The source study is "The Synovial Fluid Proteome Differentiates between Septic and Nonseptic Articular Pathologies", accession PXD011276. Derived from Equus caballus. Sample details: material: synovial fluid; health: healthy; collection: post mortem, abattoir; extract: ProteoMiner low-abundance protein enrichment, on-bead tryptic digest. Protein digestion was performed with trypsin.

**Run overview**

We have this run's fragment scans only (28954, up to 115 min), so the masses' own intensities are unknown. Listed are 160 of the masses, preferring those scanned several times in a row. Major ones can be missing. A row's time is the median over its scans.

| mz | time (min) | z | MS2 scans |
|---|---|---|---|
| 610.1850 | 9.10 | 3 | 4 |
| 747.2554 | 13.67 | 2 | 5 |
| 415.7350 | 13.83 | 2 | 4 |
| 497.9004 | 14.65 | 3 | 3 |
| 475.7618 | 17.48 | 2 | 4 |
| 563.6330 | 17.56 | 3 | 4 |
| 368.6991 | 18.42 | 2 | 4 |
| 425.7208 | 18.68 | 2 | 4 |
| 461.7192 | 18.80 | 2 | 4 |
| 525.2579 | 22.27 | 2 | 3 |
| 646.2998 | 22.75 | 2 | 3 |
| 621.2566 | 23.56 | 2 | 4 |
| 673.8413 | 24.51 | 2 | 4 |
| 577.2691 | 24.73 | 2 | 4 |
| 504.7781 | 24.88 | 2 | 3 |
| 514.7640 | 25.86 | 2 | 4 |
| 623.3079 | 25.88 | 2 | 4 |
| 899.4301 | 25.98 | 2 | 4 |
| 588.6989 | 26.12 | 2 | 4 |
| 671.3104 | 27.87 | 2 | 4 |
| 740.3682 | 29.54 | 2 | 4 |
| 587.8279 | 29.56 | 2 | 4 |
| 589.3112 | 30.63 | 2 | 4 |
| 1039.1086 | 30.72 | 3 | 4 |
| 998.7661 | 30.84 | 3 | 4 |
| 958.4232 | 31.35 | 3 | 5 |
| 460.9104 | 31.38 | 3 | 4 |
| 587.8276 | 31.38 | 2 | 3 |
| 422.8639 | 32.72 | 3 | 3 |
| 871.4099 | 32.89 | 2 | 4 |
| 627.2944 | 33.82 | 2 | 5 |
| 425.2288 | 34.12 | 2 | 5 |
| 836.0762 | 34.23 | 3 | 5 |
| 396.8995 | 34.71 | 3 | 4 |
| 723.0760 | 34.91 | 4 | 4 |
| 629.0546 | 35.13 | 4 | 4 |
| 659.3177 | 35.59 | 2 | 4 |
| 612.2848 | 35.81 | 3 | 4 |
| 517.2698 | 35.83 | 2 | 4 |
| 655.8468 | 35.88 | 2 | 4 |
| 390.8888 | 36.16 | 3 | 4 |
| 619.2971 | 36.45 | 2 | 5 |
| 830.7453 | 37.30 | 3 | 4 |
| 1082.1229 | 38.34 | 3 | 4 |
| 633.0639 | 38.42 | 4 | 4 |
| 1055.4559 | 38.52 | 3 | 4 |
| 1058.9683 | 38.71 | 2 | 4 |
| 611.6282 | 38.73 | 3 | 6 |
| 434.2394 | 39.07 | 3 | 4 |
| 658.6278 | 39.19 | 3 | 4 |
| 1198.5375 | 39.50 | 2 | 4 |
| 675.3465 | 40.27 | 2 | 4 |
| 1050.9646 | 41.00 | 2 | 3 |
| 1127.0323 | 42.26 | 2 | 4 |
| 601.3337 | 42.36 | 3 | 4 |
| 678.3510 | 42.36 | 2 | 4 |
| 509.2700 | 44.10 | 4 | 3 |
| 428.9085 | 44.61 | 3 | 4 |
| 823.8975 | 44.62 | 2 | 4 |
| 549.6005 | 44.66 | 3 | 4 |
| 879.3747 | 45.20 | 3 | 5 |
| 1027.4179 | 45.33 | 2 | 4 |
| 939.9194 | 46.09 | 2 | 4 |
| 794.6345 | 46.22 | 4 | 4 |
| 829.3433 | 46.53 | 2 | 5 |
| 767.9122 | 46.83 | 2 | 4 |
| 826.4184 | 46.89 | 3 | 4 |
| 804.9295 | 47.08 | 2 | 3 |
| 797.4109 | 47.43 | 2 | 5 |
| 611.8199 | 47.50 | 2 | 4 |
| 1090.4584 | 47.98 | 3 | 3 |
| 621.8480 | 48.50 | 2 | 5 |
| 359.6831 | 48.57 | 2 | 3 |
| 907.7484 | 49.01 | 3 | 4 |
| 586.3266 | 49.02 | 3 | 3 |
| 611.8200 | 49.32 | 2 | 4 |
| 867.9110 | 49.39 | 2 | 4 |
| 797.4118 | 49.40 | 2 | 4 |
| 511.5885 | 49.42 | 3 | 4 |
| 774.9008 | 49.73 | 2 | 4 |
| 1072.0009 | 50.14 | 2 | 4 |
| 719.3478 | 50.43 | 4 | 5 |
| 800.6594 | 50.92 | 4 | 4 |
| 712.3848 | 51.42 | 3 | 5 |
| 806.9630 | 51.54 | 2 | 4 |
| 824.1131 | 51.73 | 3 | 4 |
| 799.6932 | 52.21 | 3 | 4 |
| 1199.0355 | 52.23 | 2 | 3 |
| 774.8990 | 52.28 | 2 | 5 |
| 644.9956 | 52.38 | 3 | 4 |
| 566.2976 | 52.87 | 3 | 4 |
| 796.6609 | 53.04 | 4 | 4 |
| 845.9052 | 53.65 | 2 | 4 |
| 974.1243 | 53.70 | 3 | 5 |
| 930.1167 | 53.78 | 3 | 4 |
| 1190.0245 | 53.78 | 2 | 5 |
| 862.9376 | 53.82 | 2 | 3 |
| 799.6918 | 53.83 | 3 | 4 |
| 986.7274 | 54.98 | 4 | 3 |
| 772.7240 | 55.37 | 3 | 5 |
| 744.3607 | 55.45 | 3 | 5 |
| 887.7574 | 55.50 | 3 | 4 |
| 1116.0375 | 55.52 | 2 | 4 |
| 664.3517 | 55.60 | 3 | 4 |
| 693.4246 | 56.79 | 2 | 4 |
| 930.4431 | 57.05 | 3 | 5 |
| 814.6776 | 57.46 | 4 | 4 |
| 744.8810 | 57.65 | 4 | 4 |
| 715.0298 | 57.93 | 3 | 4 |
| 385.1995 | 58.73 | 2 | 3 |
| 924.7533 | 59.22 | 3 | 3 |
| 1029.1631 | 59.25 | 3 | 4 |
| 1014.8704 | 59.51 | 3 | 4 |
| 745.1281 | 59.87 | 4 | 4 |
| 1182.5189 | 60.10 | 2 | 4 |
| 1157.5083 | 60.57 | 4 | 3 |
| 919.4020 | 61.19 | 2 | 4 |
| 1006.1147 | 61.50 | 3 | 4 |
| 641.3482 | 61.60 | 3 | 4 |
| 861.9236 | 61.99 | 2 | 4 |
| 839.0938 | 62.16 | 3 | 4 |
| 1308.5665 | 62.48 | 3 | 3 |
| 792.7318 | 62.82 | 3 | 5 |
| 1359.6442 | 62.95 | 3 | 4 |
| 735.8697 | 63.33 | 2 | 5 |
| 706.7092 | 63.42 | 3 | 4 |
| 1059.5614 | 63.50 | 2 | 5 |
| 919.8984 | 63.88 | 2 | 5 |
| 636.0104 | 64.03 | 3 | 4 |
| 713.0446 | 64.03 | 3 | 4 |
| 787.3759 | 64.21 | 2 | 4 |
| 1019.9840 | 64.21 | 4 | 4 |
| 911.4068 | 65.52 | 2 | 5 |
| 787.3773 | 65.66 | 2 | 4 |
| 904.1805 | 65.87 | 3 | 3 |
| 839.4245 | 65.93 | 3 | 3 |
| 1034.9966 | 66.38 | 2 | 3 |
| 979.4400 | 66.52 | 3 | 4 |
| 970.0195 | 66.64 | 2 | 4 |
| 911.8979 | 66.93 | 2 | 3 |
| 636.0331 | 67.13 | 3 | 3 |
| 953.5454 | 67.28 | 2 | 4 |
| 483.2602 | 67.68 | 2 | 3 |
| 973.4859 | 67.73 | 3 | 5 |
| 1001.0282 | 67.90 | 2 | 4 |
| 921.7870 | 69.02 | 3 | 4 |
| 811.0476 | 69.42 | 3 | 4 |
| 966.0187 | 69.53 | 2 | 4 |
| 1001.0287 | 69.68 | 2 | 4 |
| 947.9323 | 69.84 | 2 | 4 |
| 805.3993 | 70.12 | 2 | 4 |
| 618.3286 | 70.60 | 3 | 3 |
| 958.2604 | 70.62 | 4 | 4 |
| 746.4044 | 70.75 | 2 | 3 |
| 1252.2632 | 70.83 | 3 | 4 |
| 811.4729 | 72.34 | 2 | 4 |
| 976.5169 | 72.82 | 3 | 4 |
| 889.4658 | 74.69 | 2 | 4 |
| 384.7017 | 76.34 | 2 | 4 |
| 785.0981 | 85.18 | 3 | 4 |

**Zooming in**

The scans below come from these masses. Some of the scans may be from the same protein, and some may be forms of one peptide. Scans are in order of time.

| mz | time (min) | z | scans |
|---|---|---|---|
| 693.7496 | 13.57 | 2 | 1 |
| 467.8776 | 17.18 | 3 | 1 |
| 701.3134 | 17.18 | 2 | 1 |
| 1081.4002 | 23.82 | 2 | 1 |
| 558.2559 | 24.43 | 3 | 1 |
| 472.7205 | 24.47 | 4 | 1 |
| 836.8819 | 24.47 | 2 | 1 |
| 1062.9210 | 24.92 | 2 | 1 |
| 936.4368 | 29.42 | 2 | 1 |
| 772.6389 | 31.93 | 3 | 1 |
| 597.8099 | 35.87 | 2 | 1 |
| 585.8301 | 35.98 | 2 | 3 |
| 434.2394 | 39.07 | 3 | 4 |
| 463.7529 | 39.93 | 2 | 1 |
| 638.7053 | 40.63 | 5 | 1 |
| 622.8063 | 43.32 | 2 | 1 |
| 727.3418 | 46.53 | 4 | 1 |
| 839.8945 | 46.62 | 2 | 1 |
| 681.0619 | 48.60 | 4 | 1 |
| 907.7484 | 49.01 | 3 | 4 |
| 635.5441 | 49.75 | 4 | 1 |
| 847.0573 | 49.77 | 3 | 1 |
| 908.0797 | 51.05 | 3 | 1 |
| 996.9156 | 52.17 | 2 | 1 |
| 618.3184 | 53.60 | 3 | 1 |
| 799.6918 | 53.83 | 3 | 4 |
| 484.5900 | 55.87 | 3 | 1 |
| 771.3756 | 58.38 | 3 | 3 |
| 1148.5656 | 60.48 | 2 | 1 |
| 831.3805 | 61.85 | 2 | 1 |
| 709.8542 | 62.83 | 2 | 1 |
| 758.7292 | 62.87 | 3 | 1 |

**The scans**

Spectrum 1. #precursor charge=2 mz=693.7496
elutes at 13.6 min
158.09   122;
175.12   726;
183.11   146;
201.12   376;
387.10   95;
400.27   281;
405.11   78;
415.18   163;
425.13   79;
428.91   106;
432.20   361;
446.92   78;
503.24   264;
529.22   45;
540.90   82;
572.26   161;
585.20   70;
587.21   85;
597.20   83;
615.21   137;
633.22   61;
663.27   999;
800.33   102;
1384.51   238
Top candidate: no confident match

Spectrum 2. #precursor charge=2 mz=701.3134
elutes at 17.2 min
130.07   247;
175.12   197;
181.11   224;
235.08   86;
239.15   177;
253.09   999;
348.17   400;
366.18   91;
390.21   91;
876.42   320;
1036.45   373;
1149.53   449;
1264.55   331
Top candidate: HDLC[Carbamidomethyl]SAAQENTR [near certain]
Interpreted peaks:
m/z 175.12: y1
m/z 390.21: y3
m/z 876.42: y8
m/z 1036.45: y9
m/z 1149.53: y10
m/z 1264.55: y11
m/z 253.09: b2
m/z 366.18: b3
m/z 235.08: b2-H2O
m/z 348.17: b3-H2O

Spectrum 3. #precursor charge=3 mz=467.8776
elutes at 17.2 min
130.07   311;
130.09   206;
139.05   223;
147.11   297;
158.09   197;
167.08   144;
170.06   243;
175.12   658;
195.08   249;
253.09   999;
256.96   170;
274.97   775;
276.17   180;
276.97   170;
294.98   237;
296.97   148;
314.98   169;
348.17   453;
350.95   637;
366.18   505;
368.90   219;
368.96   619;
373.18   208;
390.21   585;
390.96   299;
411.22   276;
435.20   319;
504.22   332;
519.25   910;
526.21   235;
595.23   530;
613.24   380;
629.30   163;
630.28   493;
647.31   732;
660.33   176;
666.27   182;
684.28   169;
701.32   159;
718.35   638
The same neutral mass as scan 2, in a different charge state and at about the same time. Shared peaks include that scan's b2, b3, y1 and y3.
Top candidate: HDLC[Carbamidomethyl]SAAQENTR [near certain]
Interpreted peaks:
m/z 175.12: y1
m/z 276.17: y2
m/z 390.21: y3
m/z 519.25: y4
m/z 647.31: y5
m/z 718.35: y6
m/z 253.09: b2
m/z 366.18: b3
m/z 526.21: b4
m/z 613.24: b5
m/z 684.28: b6
m/z 158.09: y1-NH3
m/z 373.18: y3-NH3
m/z 629.30: y5-H2O
m/z 630.28: y5-NH3
m/z 701.32: y6-NH3
m/z 348.17: b3-H2O
m/z 595.23: b5-H2O
m/z 666.27: b6-H2O

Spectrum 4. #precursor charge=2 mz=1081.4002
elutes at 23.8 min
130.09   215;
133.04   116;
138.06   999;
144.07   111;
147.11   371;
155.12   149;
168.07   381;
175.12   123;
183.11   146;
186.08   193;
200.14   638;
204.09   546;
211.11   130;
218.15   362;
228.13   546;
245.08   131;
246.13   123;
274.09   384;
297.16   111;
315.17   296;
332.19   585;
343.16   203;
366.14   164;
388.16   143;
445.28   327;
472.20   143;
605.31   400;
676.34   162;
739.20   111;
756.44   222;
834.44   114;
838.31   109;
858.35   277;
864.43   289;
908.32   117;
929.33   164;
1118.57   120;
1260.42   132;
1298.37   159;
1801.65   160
Top candidate: NLDEC[Carbamidomethyl]C[Carbamidomethyl]HSEDSTAC[Carbamidomethyl]LNAK and a calcium ion in place of two protons (+37.947 Da), position not fixed by the fragments [very likely]
Interpreted peaks:
m/z 147.11: y1
m/z 218.15: y2
m/z 332.19: y3
m/z 445.28: y4
m/z 605.31: y5
m/z 676.34: y6
m/z 864.43: y8
m/z 228.13: b2
m/z 343.16: b3
m/z 472.20: b4
m/z 929.33: b7
m/z 1298.37: b10
m/z 130.09: y1-NH3
m/z 211.11: b2-NH3
m/z 200.14: a2
m/z 315.17: a3
m/z 245.08: int. DE
m/z 388.16: int. C[Carbamidomethyl]LN
m/z 133.04: imm C(cam)

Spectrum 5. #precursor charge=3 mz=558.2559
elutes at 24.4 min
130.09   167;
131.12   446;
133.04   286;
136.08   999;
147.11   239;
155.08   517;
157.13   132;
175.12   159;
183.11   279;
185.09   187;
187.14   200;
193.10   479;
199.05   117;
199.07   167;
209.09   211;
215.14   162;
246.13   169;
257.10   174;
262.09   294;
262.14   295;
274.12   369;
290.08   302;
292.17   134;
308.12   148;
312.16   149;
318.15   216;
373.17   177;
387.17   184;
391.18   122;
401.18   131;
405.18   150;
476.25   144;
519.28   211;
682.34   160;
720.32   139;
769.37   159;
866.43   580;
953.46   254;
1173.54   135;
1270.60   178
Top candidate: IC[Carbamidomethyl]EPGYSPSYKEDK [near certain]
Interpreted peaks:
m/z 147.11: y1
m/z 262.14: y2
m/z 391.18: y3
m/z 519.28: y4
m/z 682.34: y5
m/z 769.37: y6
m/z 866.43: y7
m/z 953.46: y8
m/z 1173.54: y10
m/z 1270.60: y11
m/z 274.12: b2
m/z 130.09: y1-NH3
m/z 373.17: y3-H2O
m/z 246.13: a2
m/z 155.08: int. PG
m/z 185.09: int. SP
m/z 262.09: int. C[Carbamidomethyl]E-CO
m/z 290.08: int. C[Carbamidomethyl]E
m/z 292.17: int. YK
m/z 308.12: int. GYS
m/z 318.15: int. PGY
m/z 405.18: int. PGYS
m/z 476.25: int. PSYK
m/z 720.32: int. PSYKED
m/z 133.04: imm C(cam)
m/z 136.08: imm Y

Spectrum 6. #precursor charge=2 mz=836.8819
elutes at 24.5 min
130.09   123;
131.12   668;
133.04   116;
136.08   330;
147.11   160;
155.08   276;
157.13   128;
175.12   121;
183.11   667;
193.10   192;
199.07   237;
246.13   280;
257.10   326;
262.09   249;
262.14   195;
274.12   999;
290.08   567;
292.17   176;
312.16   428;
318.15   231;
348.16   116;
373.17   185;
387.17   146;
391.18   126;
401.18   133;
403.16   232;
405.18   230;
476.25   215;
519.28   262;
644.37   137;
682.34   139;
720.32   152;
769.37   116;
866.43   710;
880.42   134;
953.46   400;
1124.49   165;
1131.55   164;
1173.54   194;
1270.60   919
The same neutral mass as scan 5, at another charge and at about the same time. The peaks in common include that scan's y3, y4, y5, y6, y7, y8, y10 and y11.
Top candidate: IC[Carbamidomethyl]EPGYSPSYKEDK [near certain]
Interpreted peaks:
m/z 147.11: y1
m/z 262.14: y2
m/z 391.18: y3
m/z 519.28: y4
m/z 682.34: y5
m/z 769.37: y6
m/z 866.43: y7
m/z 953.46: y8
m/z 1173.54: y10
m/z 1270.60: y11
m/z 274.12: b2
m/z 403.16: b3
m/z 130.09: y1-NH3
m/z 373.17: y3-H2O
m/z 246.13: a2
m/z 155.08: int. PG
m/z 262.09: int. C[Carbamidomethyl]E-CO
m/z 290.08: int. C[Carbamidomethyl]E
m/z 292.17: int. YK
m/z 318.15: int. PGY
m/z 348.16: int. YSP
m/z 405.18: int. PGYS
m/z 476.25: int. PSYK
m/z 720.32: int. PSYKED
m/z 133.04: imm C(cam)
m/z 136.08: imm Y

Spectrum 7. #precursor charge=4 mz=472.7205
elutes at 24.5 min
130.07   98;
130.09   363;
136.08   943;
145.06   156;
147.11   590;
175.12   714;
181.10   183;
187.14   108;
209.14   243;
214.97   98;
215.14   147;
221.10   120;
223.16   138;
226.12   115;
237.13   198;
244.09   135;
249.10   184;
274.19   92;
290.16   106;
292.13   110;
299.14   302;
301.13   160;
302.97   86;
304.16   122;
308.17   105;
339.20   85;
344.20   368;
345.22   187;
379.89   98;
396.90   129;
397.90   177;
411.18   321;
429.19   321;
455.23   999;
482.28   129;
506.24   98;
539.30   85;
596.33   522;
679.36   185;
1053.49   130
Top candidate: SGVYQHVAGDMM[Oxidation]GGHAVR [toss-up]; or SGVYQHVAGDM[Oxidation]MGGHAVR [toss-up]
The doubt is over which residue is modified.
Interpreted peaks, assuming the first:
m/z 175.12: y1
m/z 274.19: y2
m/z 345.22: y3
m/z 482.28: y4
m/z 539.30: y5
m/z 596.33: y6
m/z 145.06: b2
m/z 679.36: y7-CH4SO
m/z 429.19: y8-NH3(2+)
m/z 1053.49: y11-CH4SO
m/z 226.12: b3-H2O
m/z 244.09: int. AGD
m/z 308.17: int. HVA
m/z 136.08: imm Y

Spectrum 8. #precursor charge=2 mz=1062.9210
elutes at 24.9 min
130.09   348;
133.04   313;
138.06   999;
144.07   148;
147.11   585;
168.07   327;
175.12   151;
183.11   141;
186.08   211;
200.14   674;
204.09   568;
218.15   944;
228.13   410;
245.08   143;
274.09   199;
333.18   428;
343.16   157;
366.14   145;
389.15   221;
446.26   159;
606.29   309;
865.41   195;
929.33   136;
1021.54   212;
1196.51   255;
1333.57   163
Relative to scan 4, this peptide measures about 36.96 Da lighter. Shared peaks include scan 4's b2, b3, b7, y1 and y2.
Top candidate: NLDEC[Carbamidomethyl]C[Carbamidomethyl]HSEDSTAC[Carbamidomethyl]LN[Deamidated]AK [near certain]
Interpreted peaks:
m/z 147.11: y1
m/z 218.15: y2
m/z 333.18: y3
m/z 446.26: y4
m/z 606.29: y5
m/z 865.41: y8
m/z 1196.51: y11
m/z 1333.57: y12
m/z 228.13: b2
m/z 343.16: b3
m/z 929.33: b7
m/z 130.09: y1-NH3
m/z 200.14: a2
m/z 245.08: int. DE
m/z 389.15: int. C[Carbamidomethyl]LN[Deamidated]
m/z 133.04: imm C(cam)

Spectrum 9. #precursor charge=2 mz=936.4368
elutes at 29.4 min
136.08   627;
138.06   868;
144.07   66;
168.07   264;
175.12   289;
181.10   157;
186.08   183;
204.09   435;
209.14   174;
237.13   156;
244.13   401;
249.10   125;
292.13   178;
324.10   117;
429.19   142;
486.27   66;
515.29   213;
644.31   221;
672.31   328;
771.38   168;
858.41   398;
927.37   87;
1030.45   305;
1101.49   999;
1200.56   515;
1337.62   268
Top candidate: SGVYQHVAGDMMGGHAVR [very likely]
Interpreted peaks:
m/z 175.12: y1
m/z 858.41: y8
m/z 1030.45: y10
m/z 1101.49: y11
m/z 1200.56: y12
m/z 1337.62: y13
m/z 244.13: b3
m/z 672.31: b6
m/z 771.38: b7
m/z 644.31: a6
m/z 209.14: int. HV-CO
m/z 237.13: int. HV
m/z 292.13: int. YQ
m/z 429.19: int. YQH
m/z 136.08: imm Y

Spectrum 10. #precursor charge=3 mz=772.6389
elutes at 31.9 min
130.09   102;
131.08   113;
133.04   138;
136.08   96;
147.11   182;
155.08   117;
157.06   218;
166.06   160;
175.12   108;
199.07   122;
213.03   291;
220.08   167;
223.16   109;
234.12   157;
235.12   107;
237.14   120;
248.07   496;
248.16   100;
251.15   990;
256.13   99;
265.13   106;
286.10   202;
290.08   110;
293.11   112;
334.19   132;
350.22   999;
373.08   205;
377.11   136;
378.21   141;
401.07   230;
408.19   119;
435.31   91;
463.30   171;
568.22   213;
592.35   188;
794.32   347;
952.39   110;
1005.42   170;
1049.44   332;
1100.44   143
Top candidate: SC[Carbamidomethyl]ESDSPFPVHPGTPEC[Carbamidomethyl]C[Carbamidomethyl]TK with an aluminium ion in place of three protons (+23.958 Da) (unlocalised) [toss-up]
Interpreted peaks:
m/z 147.11: y1
m/z 248.16: y2
m/z 408.19: y3
m/z 568.22: y4
m/z 794.32: y6
m/z 952.39: y8
m/z 1049.44: y9
m/z 248.07: b2
m/z 401.07: b3
m/z 130.09: y1-NH3
m/z 220.08: a2
m/z 373.08: a3
m/z 256.13: int. PGT
m/z 334.19: int. PVH
m/z 133.04: imm C(cam)

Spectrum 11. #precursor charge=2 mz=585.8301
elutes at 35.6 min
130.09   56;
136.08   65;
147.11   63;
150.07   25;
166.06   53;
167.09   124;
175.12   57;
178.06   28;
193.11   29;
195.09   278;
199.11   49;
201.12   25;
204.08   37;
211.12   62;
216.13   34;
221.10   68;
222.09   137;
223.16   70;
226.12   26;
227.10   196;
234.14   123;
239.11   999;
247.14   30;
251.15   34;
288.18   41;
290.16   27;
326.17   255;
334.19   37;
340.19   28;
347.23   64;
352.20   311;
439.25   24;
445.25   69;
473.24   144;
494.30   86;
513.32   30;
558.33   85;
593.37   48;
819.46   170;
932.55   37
Top candidate: THIPEVFLSK [near certain]
Interpreted peaks:
m/z 147.11: y1
m/z 234.14: y2
m/z 347.23: y3
m/z 494.30: y4
m/z 593.37: y5
m/z 819.46: y7
m/z 932.55: y8
m/z 239.11: b2
m/z 352.20: b3
m/z 130.09: y1-NH3
m/z 216.13: y2-H2O
m/z 288.18: y5-H2O(2+)
m/z 221.10: b2-H2O
m/z 334.19: b3-H2O
m/z 211.12: a2
m/z 199.11: int. PE-CO
m/z 201.12: int. LS
m/z 223.16: int. HI-CO
m/z 227.10: int. PE
m/z 247.14: int. VF
m/z 251.15: int. HI
m/z 326.17: int. PEV
m/z 340.19: int. IPE
m/z 439.25: int. IPEV
m/z 473.24: int. PEVF

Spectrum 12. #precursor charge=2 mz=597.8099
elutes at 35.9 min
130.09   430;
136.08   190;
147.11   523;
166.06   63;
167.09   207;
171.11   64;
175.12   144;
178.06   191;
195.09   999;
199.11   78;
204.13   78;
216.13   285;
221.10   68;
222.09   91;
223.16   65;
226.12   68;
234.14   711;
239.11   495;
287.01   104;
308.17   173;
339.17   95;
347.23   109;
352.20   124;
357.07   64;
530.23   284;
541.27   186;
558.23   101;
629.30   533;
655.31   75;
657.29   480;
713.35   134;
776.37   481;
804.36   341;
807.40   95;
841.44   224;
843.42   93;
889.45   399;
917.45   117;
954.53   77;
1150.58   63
Relative to scan 11, this peptide measures about 23.96 Da heavier. Shared peaks include that scan's b2, b3, y1, y2 and y3. Moved by the same mass: that scan's y7 to 843.42.
Top candidate: THIPEVFLSK with an aluminium ion in place of three protons (+23.958 Da); the site is not settled [very likely]
Interpreted peaks:
m/z 147.11: y1
m/z 234.14: y2
m/z 347.23: y3
m/z 843.42: y7
m/z 239.11: b2
m/z 352.20: b3
m/z 130.09: y1-NH3
m/z 216.13: y2-H2O
m/z 221.10: b2-H2O

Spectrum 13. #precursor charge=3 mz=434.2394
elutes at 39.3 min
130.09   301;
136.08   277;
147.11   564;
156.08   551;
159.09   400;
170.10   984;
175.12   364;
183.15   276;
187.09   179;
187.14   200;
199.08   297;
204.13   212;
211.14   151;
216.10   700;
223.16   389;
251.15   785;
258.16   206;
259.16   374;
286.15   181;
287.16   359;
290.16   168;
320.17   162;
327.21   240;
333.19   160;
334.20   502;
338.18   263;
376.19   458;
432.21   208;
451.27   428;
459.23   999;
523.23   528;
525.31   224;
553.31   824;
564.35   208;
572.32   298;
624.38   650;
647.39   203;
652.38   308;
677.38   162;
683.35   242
Top candidate: HLSLLTIM[Oxidation]SNR [near certain]
Interpreted peaks:
m/z 175.12: y1
m/z 376.19: y3
m/z 523.23: y4
m/z 251.15: b2
m/z 338.18: b3
m/z 451.27: b4
m/z 564.35: b5
m/z 459.23: y4-CH4SO
m/z 572.32: y5-CH4SO
m/z 320.17: b3-H2O
m/z 647.39: b6-H2O
m/z 223.16: a2

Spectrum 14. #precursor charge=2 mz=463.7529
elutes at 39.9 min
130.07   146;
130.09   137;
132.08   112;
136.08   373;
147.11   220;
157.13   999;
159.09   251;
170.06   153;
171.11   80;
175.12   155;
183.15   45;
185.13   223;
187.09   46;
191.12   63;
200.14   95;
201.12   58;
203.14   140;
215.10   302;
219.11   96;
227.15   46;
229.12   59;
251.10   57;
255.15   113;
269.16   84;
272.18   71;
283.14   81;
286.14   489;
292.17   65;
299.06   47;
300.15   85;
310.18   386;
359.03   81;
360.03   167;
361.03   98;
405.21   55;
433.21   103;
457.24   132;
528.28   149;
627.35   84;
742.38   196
Top candidate: ALDVAFYK [near certain]
Interpreted peaks:
m/z 147.11: y1
m/z 310.18: y2
m/z 457.24: y3
m/z 528.28: y4
m/z 627.35: y5
m/z 742.38: y6
m/z 185.13: b2
m/z 300.15: b3
m/z 130.09: y1-NH3
m/z 292.17: y2-H2O
m/z 157.13: a2
m/z 171.11: int. VA
m/z 191.12: int. AF-CO
m/z 201.12: int. LD-CO
m/z 215.10: int. DV
m/z 219.11: int. AF
m/z 229.12: int. LD
m/z 286.14: int. DVA
m/z 433.21: int. DVAF
m/z 136.08: imm Y

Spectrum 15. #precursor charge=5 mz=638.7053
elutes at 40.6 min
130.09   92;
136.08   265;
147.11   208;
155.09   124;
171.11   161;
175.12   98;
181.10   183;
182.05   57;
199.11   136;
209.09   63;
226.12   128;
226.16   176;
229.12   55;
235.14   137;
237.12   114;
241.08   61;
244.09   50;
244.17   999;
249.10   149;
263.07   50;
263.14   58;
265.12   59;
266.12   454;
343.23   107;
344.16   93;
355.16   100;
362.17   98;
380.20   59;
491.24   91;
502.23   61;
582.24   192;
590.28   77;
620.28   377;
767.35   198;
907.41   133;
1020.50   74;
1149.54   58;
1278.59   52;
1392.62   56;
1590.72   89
Top candidate: HQPQEFPTYVEPTNEEIC[Carbamidomethyl]EAFRKDPK [toss-up]
Interpreted peaks:
m/z 147.11: y1
m/z 244.17: y2
m/z 266.12: b2
m/z 491.24: b4
m/z 620.28: b5
m/z 767.35: b6
m/z 130.09: y1-NH3
m/z 226.16: y2-H2O
m/z 235.14: y4-H2O(2+)
m/z 249.10: b2-NH3
m/z 171.11: int. PT-CO
m/z 181.10: int. PT-H2O
m/z 199.11: int. PT
m/z 226.12: int. QP
m/z 229.12: int. VE
m/z 237.12: int. TY-CO
m/z 244.09: int. NE
m/z 263.14: int. YV
m/z 265.12: int. TY
m/z 344.16: int. PTY-H2O
m/z 355.16: int. PQE
m/z 362.17: int. PTY
m/z 502.23: int. PQEF
m/z 590.28: int. PTYVE
m/z 136.08: imm Y

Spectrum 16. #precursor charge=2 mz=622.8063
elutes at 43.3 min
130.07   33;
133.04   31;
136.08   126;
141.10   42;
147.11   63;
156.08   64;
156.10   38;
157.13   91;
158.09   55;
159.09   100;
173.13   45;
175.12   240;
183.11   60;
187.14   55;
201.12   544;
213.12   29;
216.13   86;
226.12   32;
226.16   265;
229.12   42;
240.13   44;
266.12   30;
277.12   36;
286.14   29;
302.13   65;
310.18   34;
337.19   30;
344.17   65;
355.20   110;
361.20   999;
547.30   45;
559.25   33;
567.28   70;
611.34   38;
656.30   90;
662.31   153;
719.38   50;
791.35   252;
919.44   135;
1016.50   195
Top candidate: DLPKEWDWR [near certain]
Interpreted peaks:
m/z 175.12: y1
m/z 361.20: y2
m/z 662.31: y4
m/z 791.35: y5
m/z 919.44: y6
m/z 1016.50: y7
m/z 229.12: b2
m/z 158.09: y1-NH3
m/z 344.17: y2-NH3
m/z 201.12: a2
m/z 226.16: int. PK
m/z 337.19: int. PKE-H2O
m/z 355.20: int. PKE
m/z 559.25: int. KEWD
m/z 656.30: int. PKEWD
m/z 159.09: imm W

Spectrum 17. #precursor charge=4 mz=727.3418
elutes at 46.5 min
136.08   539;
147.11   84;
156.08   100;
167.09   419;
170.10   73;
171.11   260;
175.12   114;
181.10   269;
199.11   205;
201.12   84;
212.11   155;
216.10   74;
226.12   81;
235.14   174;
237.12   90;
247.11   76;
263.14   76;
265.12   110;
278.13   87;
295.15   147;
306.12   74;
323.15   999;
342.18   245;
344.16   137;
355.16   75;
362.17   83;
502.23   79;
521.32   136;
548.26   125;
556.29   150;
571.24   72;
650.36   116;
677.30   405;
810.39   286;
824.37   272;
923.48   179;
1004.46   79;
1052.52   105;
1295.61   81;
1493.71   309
Top candidate: [Carbamidomethyl]-HQPQEFPTYVEPTNEEIC[Carbamidomethyl]EAFRK [toss-up]; or H[Carbamidomethyl]QPQEFPTYVEPTNEEIC[Carbamidomethyl]EAFRK [long shot]
The doubt is over which residue is modified.
Interpreted peaks, assuming the first:
m/z 147.11: y1
m/z 521.32: y4
m/z 650.36: y5
m/z 810.39: y6
m/z 923.48: y7
m/z 1052.52: y8
m/z 1295.61: y10
m/z 1493.71: y12
m/z 323.15: b2
m/z 548.26: b4
m/z 677.30: b5
m/z 824.37: b6
m/z 306.12: b2-NH3
m/z 1004.46: b8-H2O
m/z 167.09: a1
m/z 295.15: a2
m/z 171.11: int. PT-CO
m/z 181.10: int. PT-H2O
m/z 199.11: int. PT
m/z 216.10: int. TN
m/z 226.12: int. QP
m/z 235.14: int. YV-CO
m/z 237.12: int. TY-CO
m/z 247.11: int. TY-H2O
m/z 263.14: int. YV
m/z 265.12: int. TY
m/z 344.16: int. PTY-H2O
m/z 355.16: int. PQE
m/z 362.17: int. PTY
m/z 502.23: int. PQEF
m/z 571.24: int. PTNEE
m/z 136.08: imm Y

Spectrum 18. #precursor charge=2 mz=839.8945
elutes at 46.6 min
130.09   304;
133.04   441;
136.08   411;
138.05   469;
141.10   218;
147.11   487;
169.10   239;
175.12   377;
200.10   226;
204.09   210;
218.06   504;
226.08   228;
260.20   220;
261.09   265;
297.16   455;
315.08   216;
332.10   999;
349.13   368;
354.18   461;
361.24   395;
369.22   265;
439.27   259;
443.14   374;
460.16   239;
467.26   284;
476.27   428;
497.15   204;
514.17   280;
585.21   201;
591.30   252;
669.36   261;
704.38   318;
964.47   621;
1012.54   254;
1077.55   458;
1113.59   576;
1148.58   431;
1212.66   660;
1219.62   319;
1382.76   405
Top candidate: C[Carbamidomethyl]GNQAAIMELDDTLK [near certain]
Interpreted peaks:
m/z 147.11: y1
m/z 260.20: y2
m/z 361.24: y3
m/z 476.27: y4
m/z 591.30: y5
m/z 704.38: y6
m/z 964.47: y8
m/z 1077.55: y9
m/z 1148.58: y10
m/z 1219.62: y11
m/z 218.06: b2
m/z 332.10: b3
m/z 460.16: b4
m/z 130.09: y1-NH3
m/z 315.08: b3-NH3
m/z 443.14: b4-NH3
m/z 514.17: b5-NH3
m/z 585.21: b6-NH3
m/z 133.04: a1
m/z 200.10: int. QA
m/z 261.09: int. ME

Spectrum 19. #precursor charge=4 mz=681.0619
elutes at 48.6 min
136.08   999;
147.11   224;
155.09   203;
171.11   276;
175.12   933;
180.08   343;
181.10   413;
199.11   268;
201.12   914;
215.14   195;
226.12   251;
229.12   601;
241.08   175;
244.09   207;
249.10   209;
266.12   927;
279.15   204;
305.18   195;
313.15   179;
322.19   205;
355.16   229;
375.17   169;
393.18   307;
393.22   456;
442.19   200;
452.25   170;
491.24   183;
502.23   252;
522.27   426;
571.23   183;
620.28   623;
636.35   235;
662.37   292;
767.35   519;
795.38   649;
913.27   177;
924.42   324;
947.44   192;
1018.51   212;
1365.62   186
Top candidate: HQPQEFPTYVEPTNEEIC[Carbamidomethyl]EAFR [near certain]
Interpreted peaks:
m/z 175.12: y1
m/z 322.19: y2
m/z 393.22: y3
m/z 522.27: y4
m/z 795.38: y6
m/z 924.42: y7
m/z 1365.62: y11
m/z 266.12: b2
m/z 491.24: b4
m/z 620.28: b5
m/z 767.35: b6
m/z 249.10: b2-NH3
m/z 375.17: b6-H2O(2+)
m/z 947.44: b8-H2O
m/z 171.11: int. PT-CO
m/z 181.10: int. PT-H2O
m/z 199.11: int. PT
m/z 201.12: int. VE-CO
m/z 226.12: int. QP
m/z 229.12: int. VE
m/z 244.09: int. NE
m/z 313.15: int. PTN
m/z 355.16: int. PQE
m/z 442.19: int. EPTN
m/z 502.23: int. PQEF
m/z 571.23: int. PTNEE
m/z 136.08: imm Y

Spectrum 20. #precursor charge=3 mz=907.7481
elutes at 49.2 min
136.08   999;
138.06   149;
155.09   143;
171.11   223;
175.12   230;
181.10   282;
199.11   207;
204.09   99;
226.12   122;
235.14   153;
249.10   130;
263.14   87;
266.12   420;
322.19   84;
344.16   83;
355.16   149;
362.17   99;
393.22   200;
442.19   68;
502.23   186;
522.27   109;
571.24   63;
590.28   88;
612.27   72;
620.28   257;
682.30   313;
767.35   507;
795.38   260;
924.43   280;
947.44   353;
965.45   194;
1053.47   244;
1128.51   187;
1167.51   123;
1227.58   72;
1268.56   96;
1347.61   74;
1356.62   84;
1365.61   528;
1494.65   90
Same neutral mass as scan 19, in a different charge state. Shared peaks include scan 19's b6, y1, y2, y3, y4, y6, y7 and y11.
Top candidate: HQPQEFPTYVEPTNEEIC[Carbamidomethyl]EAFR [near certain]
Interpreted peaks:
m/z 175.12: y1
m/z 322.19: y2
m/z 393.22: y3
m/z 522.27: y4
m/z 682.30: y5
m/z 795.38: y6
m/z 924.43: y7
m/z 1053.47: y8
m/z 1167.51: y9
m/z 1268.56: y10
m/z 1365.61: y11
m/z 1494.65: y12
m/z 266.12: b2
m/z 620.28: b5
m/z 767.35: b6
m/z 965.45: b8
m/z 1128.51: b9
m/z 1227.58: b10
m/z 1356.62: b11
m/z 1347.61: y11-H2O
m/z 249.10: b2-NH3
m/z 947.44: b8-H2O
m/z 171.11: int. PT-CO
m/z 181.10: int. PT-H2O
m/z 199.11: int. PT
m/z 226.12: int. QP
m/z 235.14: int. YV-CO
m/z 263.14: int. YV
m/z 344.16: int. PTY-H2O
m/z 355.16: int. PQE
m/z 362.17: int. PTY
m/z 442.19: int. EPTN
m/z 502.23: int. PQEF
m/z 571.24: int. PTNEE
m/z 590.28: int. PTYVE
m/z 136.08: imm Y

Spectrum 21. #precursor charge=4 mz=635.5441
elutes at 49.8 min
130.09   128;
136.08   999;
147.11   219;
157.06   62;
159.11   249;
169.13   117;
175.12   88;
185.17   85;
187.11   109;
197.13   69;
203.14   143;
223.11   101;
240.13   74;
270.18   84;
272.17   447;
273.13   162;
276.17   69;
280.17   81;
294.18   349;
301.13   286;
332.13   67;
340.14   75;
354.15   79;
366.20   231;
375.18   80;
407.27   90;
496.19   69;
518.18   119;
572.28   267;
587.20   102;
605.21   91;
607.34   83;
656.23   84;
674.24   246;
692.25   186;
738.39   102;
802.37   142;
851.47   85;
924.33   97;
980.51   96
Top candidate: HYGC[Carbamidomethyl]SSYSVSSSEKEIMAEIFK [near certain]
Interpreted peaks:
m/z 147.11: y1
m/z 294.18: y2
m/z 407.27: y3
m/z 607.34: y5
m/z 738.39: y6
m/z 851.47: y7
m/z 980.51: y8
m/z 301.13: b2
m/z 518.18: b4
m/z 605.21: b5
m/z 692.25: b6
m/z 130.09: y1-NH3
m/z 276.17: y2-H2O
m/z 340.14: b3-H2O
m/z 587.20: b5-H2O
m/z 674.24: b6-H2O
m/z 924.33: b8-H2O
m/z 273.13: a2
m/z 159.11: int. SV-CO
m/z 187.11: int. SV
m/z 332.13: int. MAE
m/z 136.08: imm Y

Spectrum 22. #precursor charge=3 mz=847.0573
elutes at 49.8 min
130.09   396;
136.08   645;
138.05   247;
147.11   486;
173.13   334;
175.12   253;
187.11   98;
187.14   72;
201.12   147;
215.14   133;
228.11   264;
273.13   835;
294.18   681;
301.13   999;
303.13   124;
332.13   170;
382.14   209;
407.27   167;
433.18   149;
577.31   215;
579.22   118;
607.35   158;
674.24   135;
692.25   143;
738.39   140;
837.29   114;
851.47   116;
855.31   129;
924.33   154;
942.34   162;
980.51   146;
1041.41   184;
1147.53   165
The same neutral mass as scan 21, in a different charge state and at about the same time. Shared peaks include that scan's b6, y1, y2, y3, y5, y6, y7 and y8.
Top candidate: HYGC[Carbamidomethyl]SSYSVSSSEKEIMAEIFK [near certain]
Interpreted peaks:
m/z 147.11: y1
m/z 294.18: y2
m/z 407.27: y3
m/z 607.35: y5
m/z 738.39: y6
m/z 851.47: y7
m/z 980.51: y8
m/z 301.13: b2
m/z 692.25: b6
m/z 855.31: b7
m/z 942.34: b8
m/z 1041.41: b9
m/z 130.09: y1-NH3
m/z 674.24: b6-H2O
m/z 837.29: b7-H2O
m/z 924.33: b8-H2O
m/z 273.13: a2
m/z 187.11: int. SV
m/z 332.13: int. MAE
m/z 136.08: imm Y

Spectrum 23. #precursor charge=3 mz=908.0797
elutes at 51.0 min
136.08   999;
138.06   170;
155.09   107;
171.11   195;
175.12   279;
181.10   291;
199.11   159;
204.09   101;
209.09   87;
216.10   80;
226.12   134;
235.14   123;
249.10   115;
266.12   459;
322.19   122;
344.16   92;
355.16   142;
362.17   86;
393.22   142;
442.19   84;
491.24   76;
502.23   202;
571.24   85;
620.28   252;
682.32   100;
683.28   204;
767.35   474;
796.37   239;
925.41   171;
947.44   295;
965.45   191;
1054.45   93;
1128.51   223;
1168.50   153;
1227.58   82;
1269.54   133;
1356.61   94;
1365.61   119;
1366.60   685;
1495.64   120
Top candidate: no reliable match

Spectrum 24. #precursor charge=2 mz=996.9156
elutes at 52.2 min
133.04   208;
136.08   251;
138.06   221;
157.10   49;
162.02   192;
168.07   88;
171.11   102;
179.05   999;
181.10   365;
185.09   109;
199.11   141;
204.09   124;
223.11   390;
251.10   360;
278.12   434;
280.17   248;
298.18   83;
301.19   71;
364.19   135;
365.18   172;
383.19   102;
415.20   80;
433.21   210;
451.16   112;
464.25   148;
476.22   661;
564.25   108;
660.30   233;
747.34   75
Top candidate: SYLSMVGSC[Carbamidomethyl]C[Carbamidomethyl]TSPSPTVC[Carbamidomethyl] [very likely]
Interpreted peaks:
m/z 179.05: y1
m/z 278.12: y2
m/z 476.22: y4
m/z 660.30: y6
m/z 747.34: y7
m/z 251.10: b2
m/z 364.19: b3
m/z 433.21: b4-H2O
m/z 564.25: b5-H2O
m/z 223.11: a2
m/z 157.10: int. VG
m/z 171.11: int. PT-CO
m/z 181.10: int. PT-H2O
m/z 185.09: int. SP
m/z 199.11: int. PT
m/z 280.17: int. PTV-H2O
m/z 298.18: int. PTV
m/z 383.19: int. PSPT
m/z 133.04: imm C(cam)
m/z 136.08: imm Y

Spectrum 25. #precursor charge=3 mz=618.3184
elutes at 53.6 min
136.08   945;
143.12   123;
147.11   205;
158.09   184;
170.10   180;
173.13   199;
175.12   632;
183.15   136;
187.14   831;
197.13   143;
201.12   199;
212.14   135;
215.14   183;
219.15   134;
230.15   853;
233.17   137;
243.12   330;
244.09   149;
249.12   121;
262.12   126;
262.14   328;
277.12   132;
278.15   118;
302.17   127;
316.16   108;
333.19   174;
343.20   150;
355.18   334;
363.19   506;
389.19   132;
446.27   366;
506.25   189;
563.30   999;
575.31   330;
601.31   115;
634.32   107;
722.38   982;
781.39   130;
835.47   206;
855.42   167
Top candidate: GN[Deamidated]TKPIDQYIFELSAR [likely]; or GNTKPIDQ[Deamidated]YIFELSAR [long shot]
The doubt is over which residue is modified.
Interpreted peaks, assuming the first:
m/z 175.12: y1
m/z 333.19: y3
m/z 446.27: y4
m/z 575.31: y5
m/z 722.38: y6
m/z 835.47: y7
m/z 855.42: b8
m/z 158.09: y1-NH3
m/z 316.16: y3-NH3
m/z 355.18: b7-H2O(2+)
m/z 136.08: imm Y

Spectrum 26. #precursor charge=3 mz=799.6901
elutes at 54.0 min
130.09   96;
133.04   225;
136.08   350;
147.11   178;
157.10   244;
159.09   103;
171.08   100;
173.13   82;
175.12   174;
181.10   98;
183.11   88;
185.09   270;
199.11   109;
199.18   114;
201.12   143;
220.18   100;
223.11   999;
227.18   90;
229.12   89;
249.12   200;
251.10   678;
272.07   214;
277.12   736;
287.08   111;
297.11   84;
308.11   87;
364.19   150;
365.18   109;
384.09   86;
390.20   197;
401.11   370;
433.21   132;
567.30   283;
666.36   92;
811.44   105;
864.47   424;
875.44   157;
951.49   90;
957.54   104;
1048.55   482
Top candidate: SYLSM[Oxidation]VGSC[Carbamidomethyl]C[Carbamidomethyl]TSPSPTVC[Carbamidomethyl]FLK [very likely]
Interpreted peaks:
m/z 147.11: y1
m/z 567.30: y4
m/z 666.36: y5
m/z 864.47: y7
m/z 951.49: y8
m/z 1048.55: y9
m/z 251.10: b2
m/z 364.19: b3
m/z 130.09: y1-NH3
m/z 433.21: b4-H2O
m/z 223.11: a2
m/z 157.10: int. VG
m/z 173.13: int. LS-CO
m/z 181.10: int. PT-H2O
m/z 183.11: int. LS-H2O
m/z 185.09: int. SP
m/z 199.11: int. PT
m/z 201.12: int. LS
m/z 308.11: int. C[Carbamidomethyl]F
m/z 133.04: imm C(cam)
m/z 136.08: imm Y

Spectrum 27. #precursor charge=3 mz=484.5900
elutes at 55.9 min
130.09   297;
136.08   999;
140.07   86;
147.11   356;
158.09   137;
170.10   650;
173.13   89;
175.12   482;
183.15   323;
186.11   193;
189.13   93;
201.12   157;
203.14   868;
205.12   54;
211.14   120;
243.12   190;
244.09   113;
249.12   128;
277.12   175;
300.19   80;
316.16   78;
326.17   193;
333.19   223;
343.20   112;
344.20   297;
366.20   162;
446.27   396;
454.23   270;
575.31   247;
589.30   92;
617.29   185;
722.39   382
Top candidate: PIDQYIFELSAR [near certain]
Interpreted peaks:
m/z 175.12: y1
m/z 333.19: y3
m/z 446.27: y4
m/z 575.31: y5
m/z 722.39: y6
m/z 211.14: b2
m/z 326.17: b3
m/z 454.23: b4
m/z 617.29: b5
m/z 158.09: y1-NH3
m/z 316.16: y3-NH3
m/z 183.15: a2
m/z 589.30: a5
m/z 173.13: int. LS-CO
m/z 201.12: int. LS
m/z 244.09: int. DQ
m/z 249.12: int. FE-CO
m/z 277.12: int. FE
m/z 136.08: imm Y

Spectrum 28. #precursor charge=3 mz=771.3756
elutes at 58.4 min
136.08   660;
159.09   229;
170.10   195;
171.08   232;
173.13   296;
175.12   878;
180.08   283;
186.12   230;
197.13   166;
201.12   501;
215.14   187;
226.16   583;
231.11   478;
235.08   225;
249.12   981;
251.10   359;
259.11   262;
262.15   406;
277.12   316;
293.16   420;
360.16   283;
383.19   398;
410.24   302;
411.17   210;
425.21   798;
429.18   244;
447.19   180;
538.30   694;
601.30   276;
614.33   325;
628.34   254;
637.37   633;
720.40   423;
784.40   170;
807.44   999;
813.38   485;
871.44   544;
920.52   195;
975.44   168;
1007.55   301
Top candidate: EFTSLGKDDFTSLSM[Oxidation]VLYSR [very likely]
Interpreted peaks:
m/z 175.12: y1
m/z 262.15: y2
m/z 425.21: y3
m/z 538.30: y4
m/z 637.37: y5
m/z 784.40: y6
m/z 871.44: y7
m/z 277.12: b2
m/z 720.40: y6-CH4SO
m/z 807.44: y7-CH4SO
m/z 920.52: y8-CH4SO
m/z 1007.55: y9-CH4SO
m/z 259.11: b2-H2O
m/z 360.16: b3-H2O
m/z 447.19: b4-H2O
m/z 975.44: b9-H2O
m/z 249.12: a2
m/z 173.13: int. SL-CO
m/z 186.12: int. GK
m/z 201.12: int. SL
m/z 235.08: int. SM[Oxidation]
m/z 251.10: int. YS
m/z 136.08: imm Y

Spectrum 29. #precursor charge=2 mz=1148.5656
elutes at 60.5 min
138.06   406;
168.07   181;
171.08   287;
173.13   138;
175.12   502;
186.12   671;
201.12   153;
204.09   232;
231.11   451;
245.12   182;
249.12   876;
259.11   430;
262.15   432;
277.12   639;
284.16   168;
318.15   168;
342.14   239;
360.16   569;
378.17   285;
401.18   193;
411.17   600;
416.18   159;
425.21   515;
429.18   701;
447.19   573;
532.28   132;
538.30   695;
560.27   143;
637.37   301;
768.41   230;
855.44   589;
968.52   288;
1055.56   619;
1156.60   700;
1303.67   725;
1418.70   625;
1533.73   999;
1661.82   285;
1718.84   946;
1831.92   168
Relative to scan 28, this peptide measures about 15.99 Da lighter. The peaks in common include that scan's b2, y1, y2, y3, y4 and y5. Moved by the same mass: that scan's y6 to 768.41, y7 to 855.44.
Top candidate: EFTSLGKDDFTSLSMVLYSR [near certain]
Interpreted peaks:
m/z 175.12: y1
m/z 262.15: y2
m/z 425.21: y3
m/z 538.30: y4
m/z 637.37: y5
m/z 768.41: y6
m/z 855.44: y7
m/z 968.52: y8
m/z 1055.56: y9
m/z 1156.60: y10
m/z 1303.67: y11
m/z 1418.70: y12
m/z 1533.73: y13
m/z 1661.82: y14
m/z 1718.84: y15
m/z 1831.92: y16
m/z 277.12: b2
m/z 378.17: b3
m/z 245.12: y2-NH3
m/z 259.11: b2-H2O
m/z 360.16: b3-H2O
m/z 447.19: b4-H2O
m/z 560.27: b5-H2O
m/z 249.12: a2
m/z 173.13: int. SL-CO
m/z 186.12: int. GK
m/z 201.12: int. SL
m/z 416.18: int. GKDD

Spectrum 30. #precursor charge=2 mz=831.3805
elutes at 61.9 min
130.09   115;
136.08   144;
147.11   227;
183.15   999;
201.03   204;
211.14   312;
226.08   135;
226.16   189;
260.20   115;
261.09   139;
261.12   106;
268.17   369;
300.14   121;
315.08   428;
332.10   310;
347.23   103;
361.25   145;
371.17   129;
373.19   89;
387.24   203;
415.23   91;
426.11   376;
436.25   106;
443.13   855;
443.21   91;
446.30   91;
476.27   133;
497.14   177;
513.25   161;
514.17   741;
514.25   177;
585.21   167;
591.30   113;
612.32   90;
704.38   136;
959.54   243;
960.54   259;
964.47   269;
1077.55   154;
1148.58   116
Relative to scan 18, this peptide measures about 17.03 Da lighter. The peaks in common include that scan's y2, y3, y4, y5, y6, y8, y9 and y10. Shifted by that mass: scan 18's b2 to 201.03, b3 to 315.08, b4 to 443.13.
Top candidate: C[Pyro-carbamidomethyl]GNQAAIMELDDTLK [likely]
Interpreted peaks:
m/z 147.11: y1
m/z 260.20: y2
m/z 361.25: y3
m/z 476.27: y4
m/z 591.30: y5
m/z 704.38: y6
m/z 964.47: y8
m/z 1077.55: y9
m/z 1148.58: y10
m/z 201.03: b2
m/z 315.08: b3
m/z 443.13: b4
m/z 514.17: b5
m/z 585.21: b6
m/z 130.09: y1-NH3
m/z 426.11: b4-NH3
m/z 497.14: b5-NH3
m/z 261.09: int. ME

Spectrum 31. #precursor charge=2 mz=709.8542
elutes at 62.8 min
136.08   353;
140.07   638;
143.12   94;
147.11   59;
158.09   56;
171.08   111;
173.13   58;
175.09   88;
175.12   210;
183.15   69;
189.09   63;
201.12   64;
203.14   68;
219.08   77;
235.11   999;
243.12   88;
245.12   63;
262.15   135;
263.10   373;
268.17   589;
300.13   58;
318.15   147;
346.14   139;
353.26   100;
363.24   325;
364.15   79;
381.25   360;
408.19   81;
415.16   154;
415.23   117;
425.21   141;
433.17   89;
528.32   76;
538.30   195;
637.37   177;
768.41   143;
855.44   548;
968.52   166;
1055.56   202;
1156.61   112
Compared with scan 29, this peptide measures about 877.42 Da lighter. The peaks in common include that scan's y3, y4, y5, y6, y7, y8, y9 and y10.
Top candidate: DFTSLSMVLYSR [near certain]
Interpreted peaks:
m/z 175.12: y1
m/z 262.15: y2
m/z 425.21: y3
m/z 538.30: y4
m/z 637.37: y5
m/z 768.41: y6
m/z 855.44: y7
m/z 968.52: y8
m/z 1055.56: y9
m/z 1156.61: y10
m/z 263.10: b2
m/z 364.15: b3
m/z 158.09: y1-NH3
m/z 245.12: y2-NH3
m/z 408.19: y3-NH3
m/z 346.14: b3-H2O
m/z 433.17: b4-H2O
m/z 235.11: a2
m/z 171.08: int. TS-H2O
m/z 173.13: int. SL-CO
m/z 189.09: int. TS
m/z 201.12: int. SL
m/z 219.08: int. SM
m/z 318.15: int. SMV
m/z 136.08: imm Y

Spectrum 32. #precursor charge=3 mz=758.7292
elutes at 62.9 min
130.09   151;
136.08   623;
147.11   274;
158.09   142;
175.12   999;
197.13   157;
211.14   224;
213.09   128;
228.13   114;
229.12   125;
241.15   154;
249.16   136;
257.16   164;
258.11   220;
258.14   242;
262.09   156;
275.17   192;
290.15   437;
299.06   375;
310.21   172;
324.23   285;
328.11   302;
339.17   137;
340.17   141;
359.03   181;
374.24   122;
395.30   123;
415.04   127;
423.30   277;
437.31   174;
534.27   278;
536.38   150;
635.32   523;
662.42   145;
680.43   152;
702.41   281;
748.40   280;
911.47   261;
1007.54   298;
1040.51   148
Top candidate: VPLILGSPDDVQEYLTC[Carbamidomethyl]VQK [near certain]
Interpreted peaks:
m/z 147.11: y1
m/z 275.17: y2
m/z 374.24: y3
m/z 534.27: y4
m/z 635.32: y5
m/z 748.40: y6
m/z 911.47: y7
m/z 1040.51: y8
m/z 197.13: b2
m/z 310.21: b3
m/z 423.30: b4
m/z 536.38: b5
m/z 680.43: b7
m/z 1007.54: b10
m/z 130.09: y1-NH3
m/z 257.16: y2-H2O
m/z 258.14: y2-NH3
m/z 662.42: b7-H2O
m/z 395.30: a4
m/z 211.14: int. PL
m/z 213.09: int. PD
m/z 228.13: int. VQ
m/z 258.11: int. QE
m/z 262.09: int. TC[Carbamidomethyl]
m/z 324.23: int. PLI
m/z 328.11: int. PDD
m/z 437.31: int. PLIL
m/z 136.08: imm Y

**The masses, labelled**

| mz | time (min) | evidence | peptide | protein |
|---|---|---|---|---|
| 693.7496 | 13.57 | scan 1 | not assigned | - |
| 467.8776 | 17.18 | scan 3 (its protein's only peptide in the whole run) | HDLC[Carbamidomethyl]SAAQENTR | STC2 (rests on one peptide) |
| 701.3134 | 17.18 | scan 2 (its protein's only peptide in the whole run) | HDLC[Carbamidomethyl]SAAQENTR | STC2 (rests on one peptide) |
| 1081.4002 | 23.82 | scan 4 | NLDEC[Carbamidomethyl]C[Carbamidomethyl]HSEDSTAC[Carbamidomethyl]LNAK with a calcium ion in place of two protons (+37.947 Da); the site is not settled | Vitamin D-binding protein (F6T0P6) |
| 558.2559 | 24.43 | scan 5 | IC[Carbamidomethyl]EPGYSPSYKEDK | CTSB |
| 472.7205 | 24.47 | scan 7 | SGVYQHVAGDMM[Oxidation]GGHAVR (site uncertain) | CTSB |
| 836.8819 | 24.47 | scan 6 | IC[Carbamidomethyl]EPGYSPSYKEDK | CTSB |
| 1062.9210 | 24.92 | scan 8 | NLDEC[Carbamidomethyl]C[Carbamidomethyl]HSEDSTAC[Carbamidomethyl]LN[Deamidated]AK | Vitamin D-binding protein (F6T0P6) |
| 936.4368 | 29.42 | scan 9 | SGVYQHVAGDMMGGHAVR | CTSB |
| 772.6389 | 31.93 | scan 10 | SC[Carbamidomethyl]ESDSPFPVHPGTPEC[Carbamidomethyl]C[Carbamidomethyl]TK + an aluminium ion in place of three protons (+23.958 Da) (site open) (only a guess) | Vitamin D-binding protein (F6T0P6), if the peptide is right |
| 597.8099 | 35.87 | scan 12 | THIPEVFLSK plus an aluminium ion in place of three protons (+23.958 Da), site not determined | Vitamin D-binding protein (F6T0P6) |
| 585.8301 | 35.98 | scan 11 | THIPEVFLSK | Vitamin D-binding protein (F6T0P6) |
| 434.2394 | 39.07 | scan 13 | HLSLLTIM[Oxidation]SNR | Vitamin D-binding protein (F6T0P6) |
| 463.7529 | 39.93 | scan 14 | ALDVAFYK | RO60 |
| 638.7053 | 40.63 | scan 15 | HQPQEFPTYVEPTNEEIC[Carbamidomethyl]EAFRKDPK (uncertain) | Vitamin D-binding protein (F6T0P6), if the peptide is right |
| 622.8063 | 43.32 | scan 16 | DLPKEWDWR | CTSZ |
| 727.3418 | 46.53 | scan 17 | [Carbamidomethyl]-HQPQEFPTYVEPTNEEIC[Carbamidomethyl]EAFRK (uncertain) | Vitamin D-binding protein (F6T0P6), if the peptide is right |
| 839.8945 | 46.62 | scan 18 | C[Carbamidomethyl]GNQAAIMELDDTLK | PPP2CB |
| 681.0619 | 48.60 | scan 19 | HQPQEFPTYVEPTNEEIC[Carbamidomethyl]EAFR | Vitamin D-binding protein (F6T0P6) |
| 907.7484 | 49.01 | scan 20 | HQPQEFPTYVEPTNEEIC[Carbamidomethyl]EAFR | Vitamin D-binding protein (F6T0P6) |
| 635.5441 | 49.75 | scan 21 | HYGC[Carbamidomethyl]SSYSVSSSEKEIMAEIFK | CTSB |
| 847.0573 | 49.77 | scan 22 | HYGC[Carbamidomethyl]SSYSVSSSEKEIMAEIFK | CTSB |
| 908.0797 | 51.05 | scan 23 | not assigned | - |
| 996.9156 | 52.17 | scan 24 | SYLSMVGSC[Carbamidomethyl]C[Carbamidomethyl]TSPSPTVC[Carbamidomethyl] | Vitamin D-binding protein (F6T0P6) |
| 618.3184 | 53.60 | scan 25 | GN[Deamidated]TKPIDQYIFELSAR (site uncertain) | Vitamin D-binding protein (F6T0P6) |
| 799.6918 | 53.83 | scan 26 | SYLSM[Oxidation]VGSC[Carbamidomethyl]C[Carbamidomethyl]TSPSPTVC[Carbamidomethyl]FLK | Vitamin D-binding protein (F6T0P6) |
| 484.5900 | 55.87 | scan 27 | PIDQYIFELSAR | Vitamin D-binding protein (F6T0P6) |
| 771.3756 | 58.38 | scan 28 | EFTSLGKDDFTSLSM[Oxidation]VLYSR | Vitamin D-binding protein (F6T0P6) |
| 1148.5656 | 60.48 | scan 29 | EFTSLGKDDFTSLSMVLYSR | Vitamin D-binding protein (F6T0P6) |
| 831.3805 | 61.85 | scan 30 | C[Pyro-carbamidomethyl]GNQAAIMELDDTLK (uncertain) | PPP2CB, if the peptide is right |
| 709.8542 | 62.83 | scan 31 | DFTSLSMVLYSR | Vitamin D-binding protein (F6T0P6) |
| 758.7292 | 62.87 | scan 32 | VPLILGSPDDVQEYLTC[Carbamidomethyl]VQK | FBP2 |

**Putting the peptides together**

- Scans 4, 8, 11, 12, 13, 19, 20, 24, 25, 26, 27, 28, 29 and 31: 10 peptides of Vitamin D-binding protein (GC, F6T0P6). These scans cover residues 45-64, 142-163, 195-215, 222-232, 352-377 and 385-402 of its 488 residues. Scans 10, 15 and 17 may belong here too.
- Scans 5, 6, 7, 9, 21 and 22: 3 peptides of Cathepsin B (CTSB, A0A3Q2LB56). These scans cover residues 255-290 and 309-326 of its 384 residues.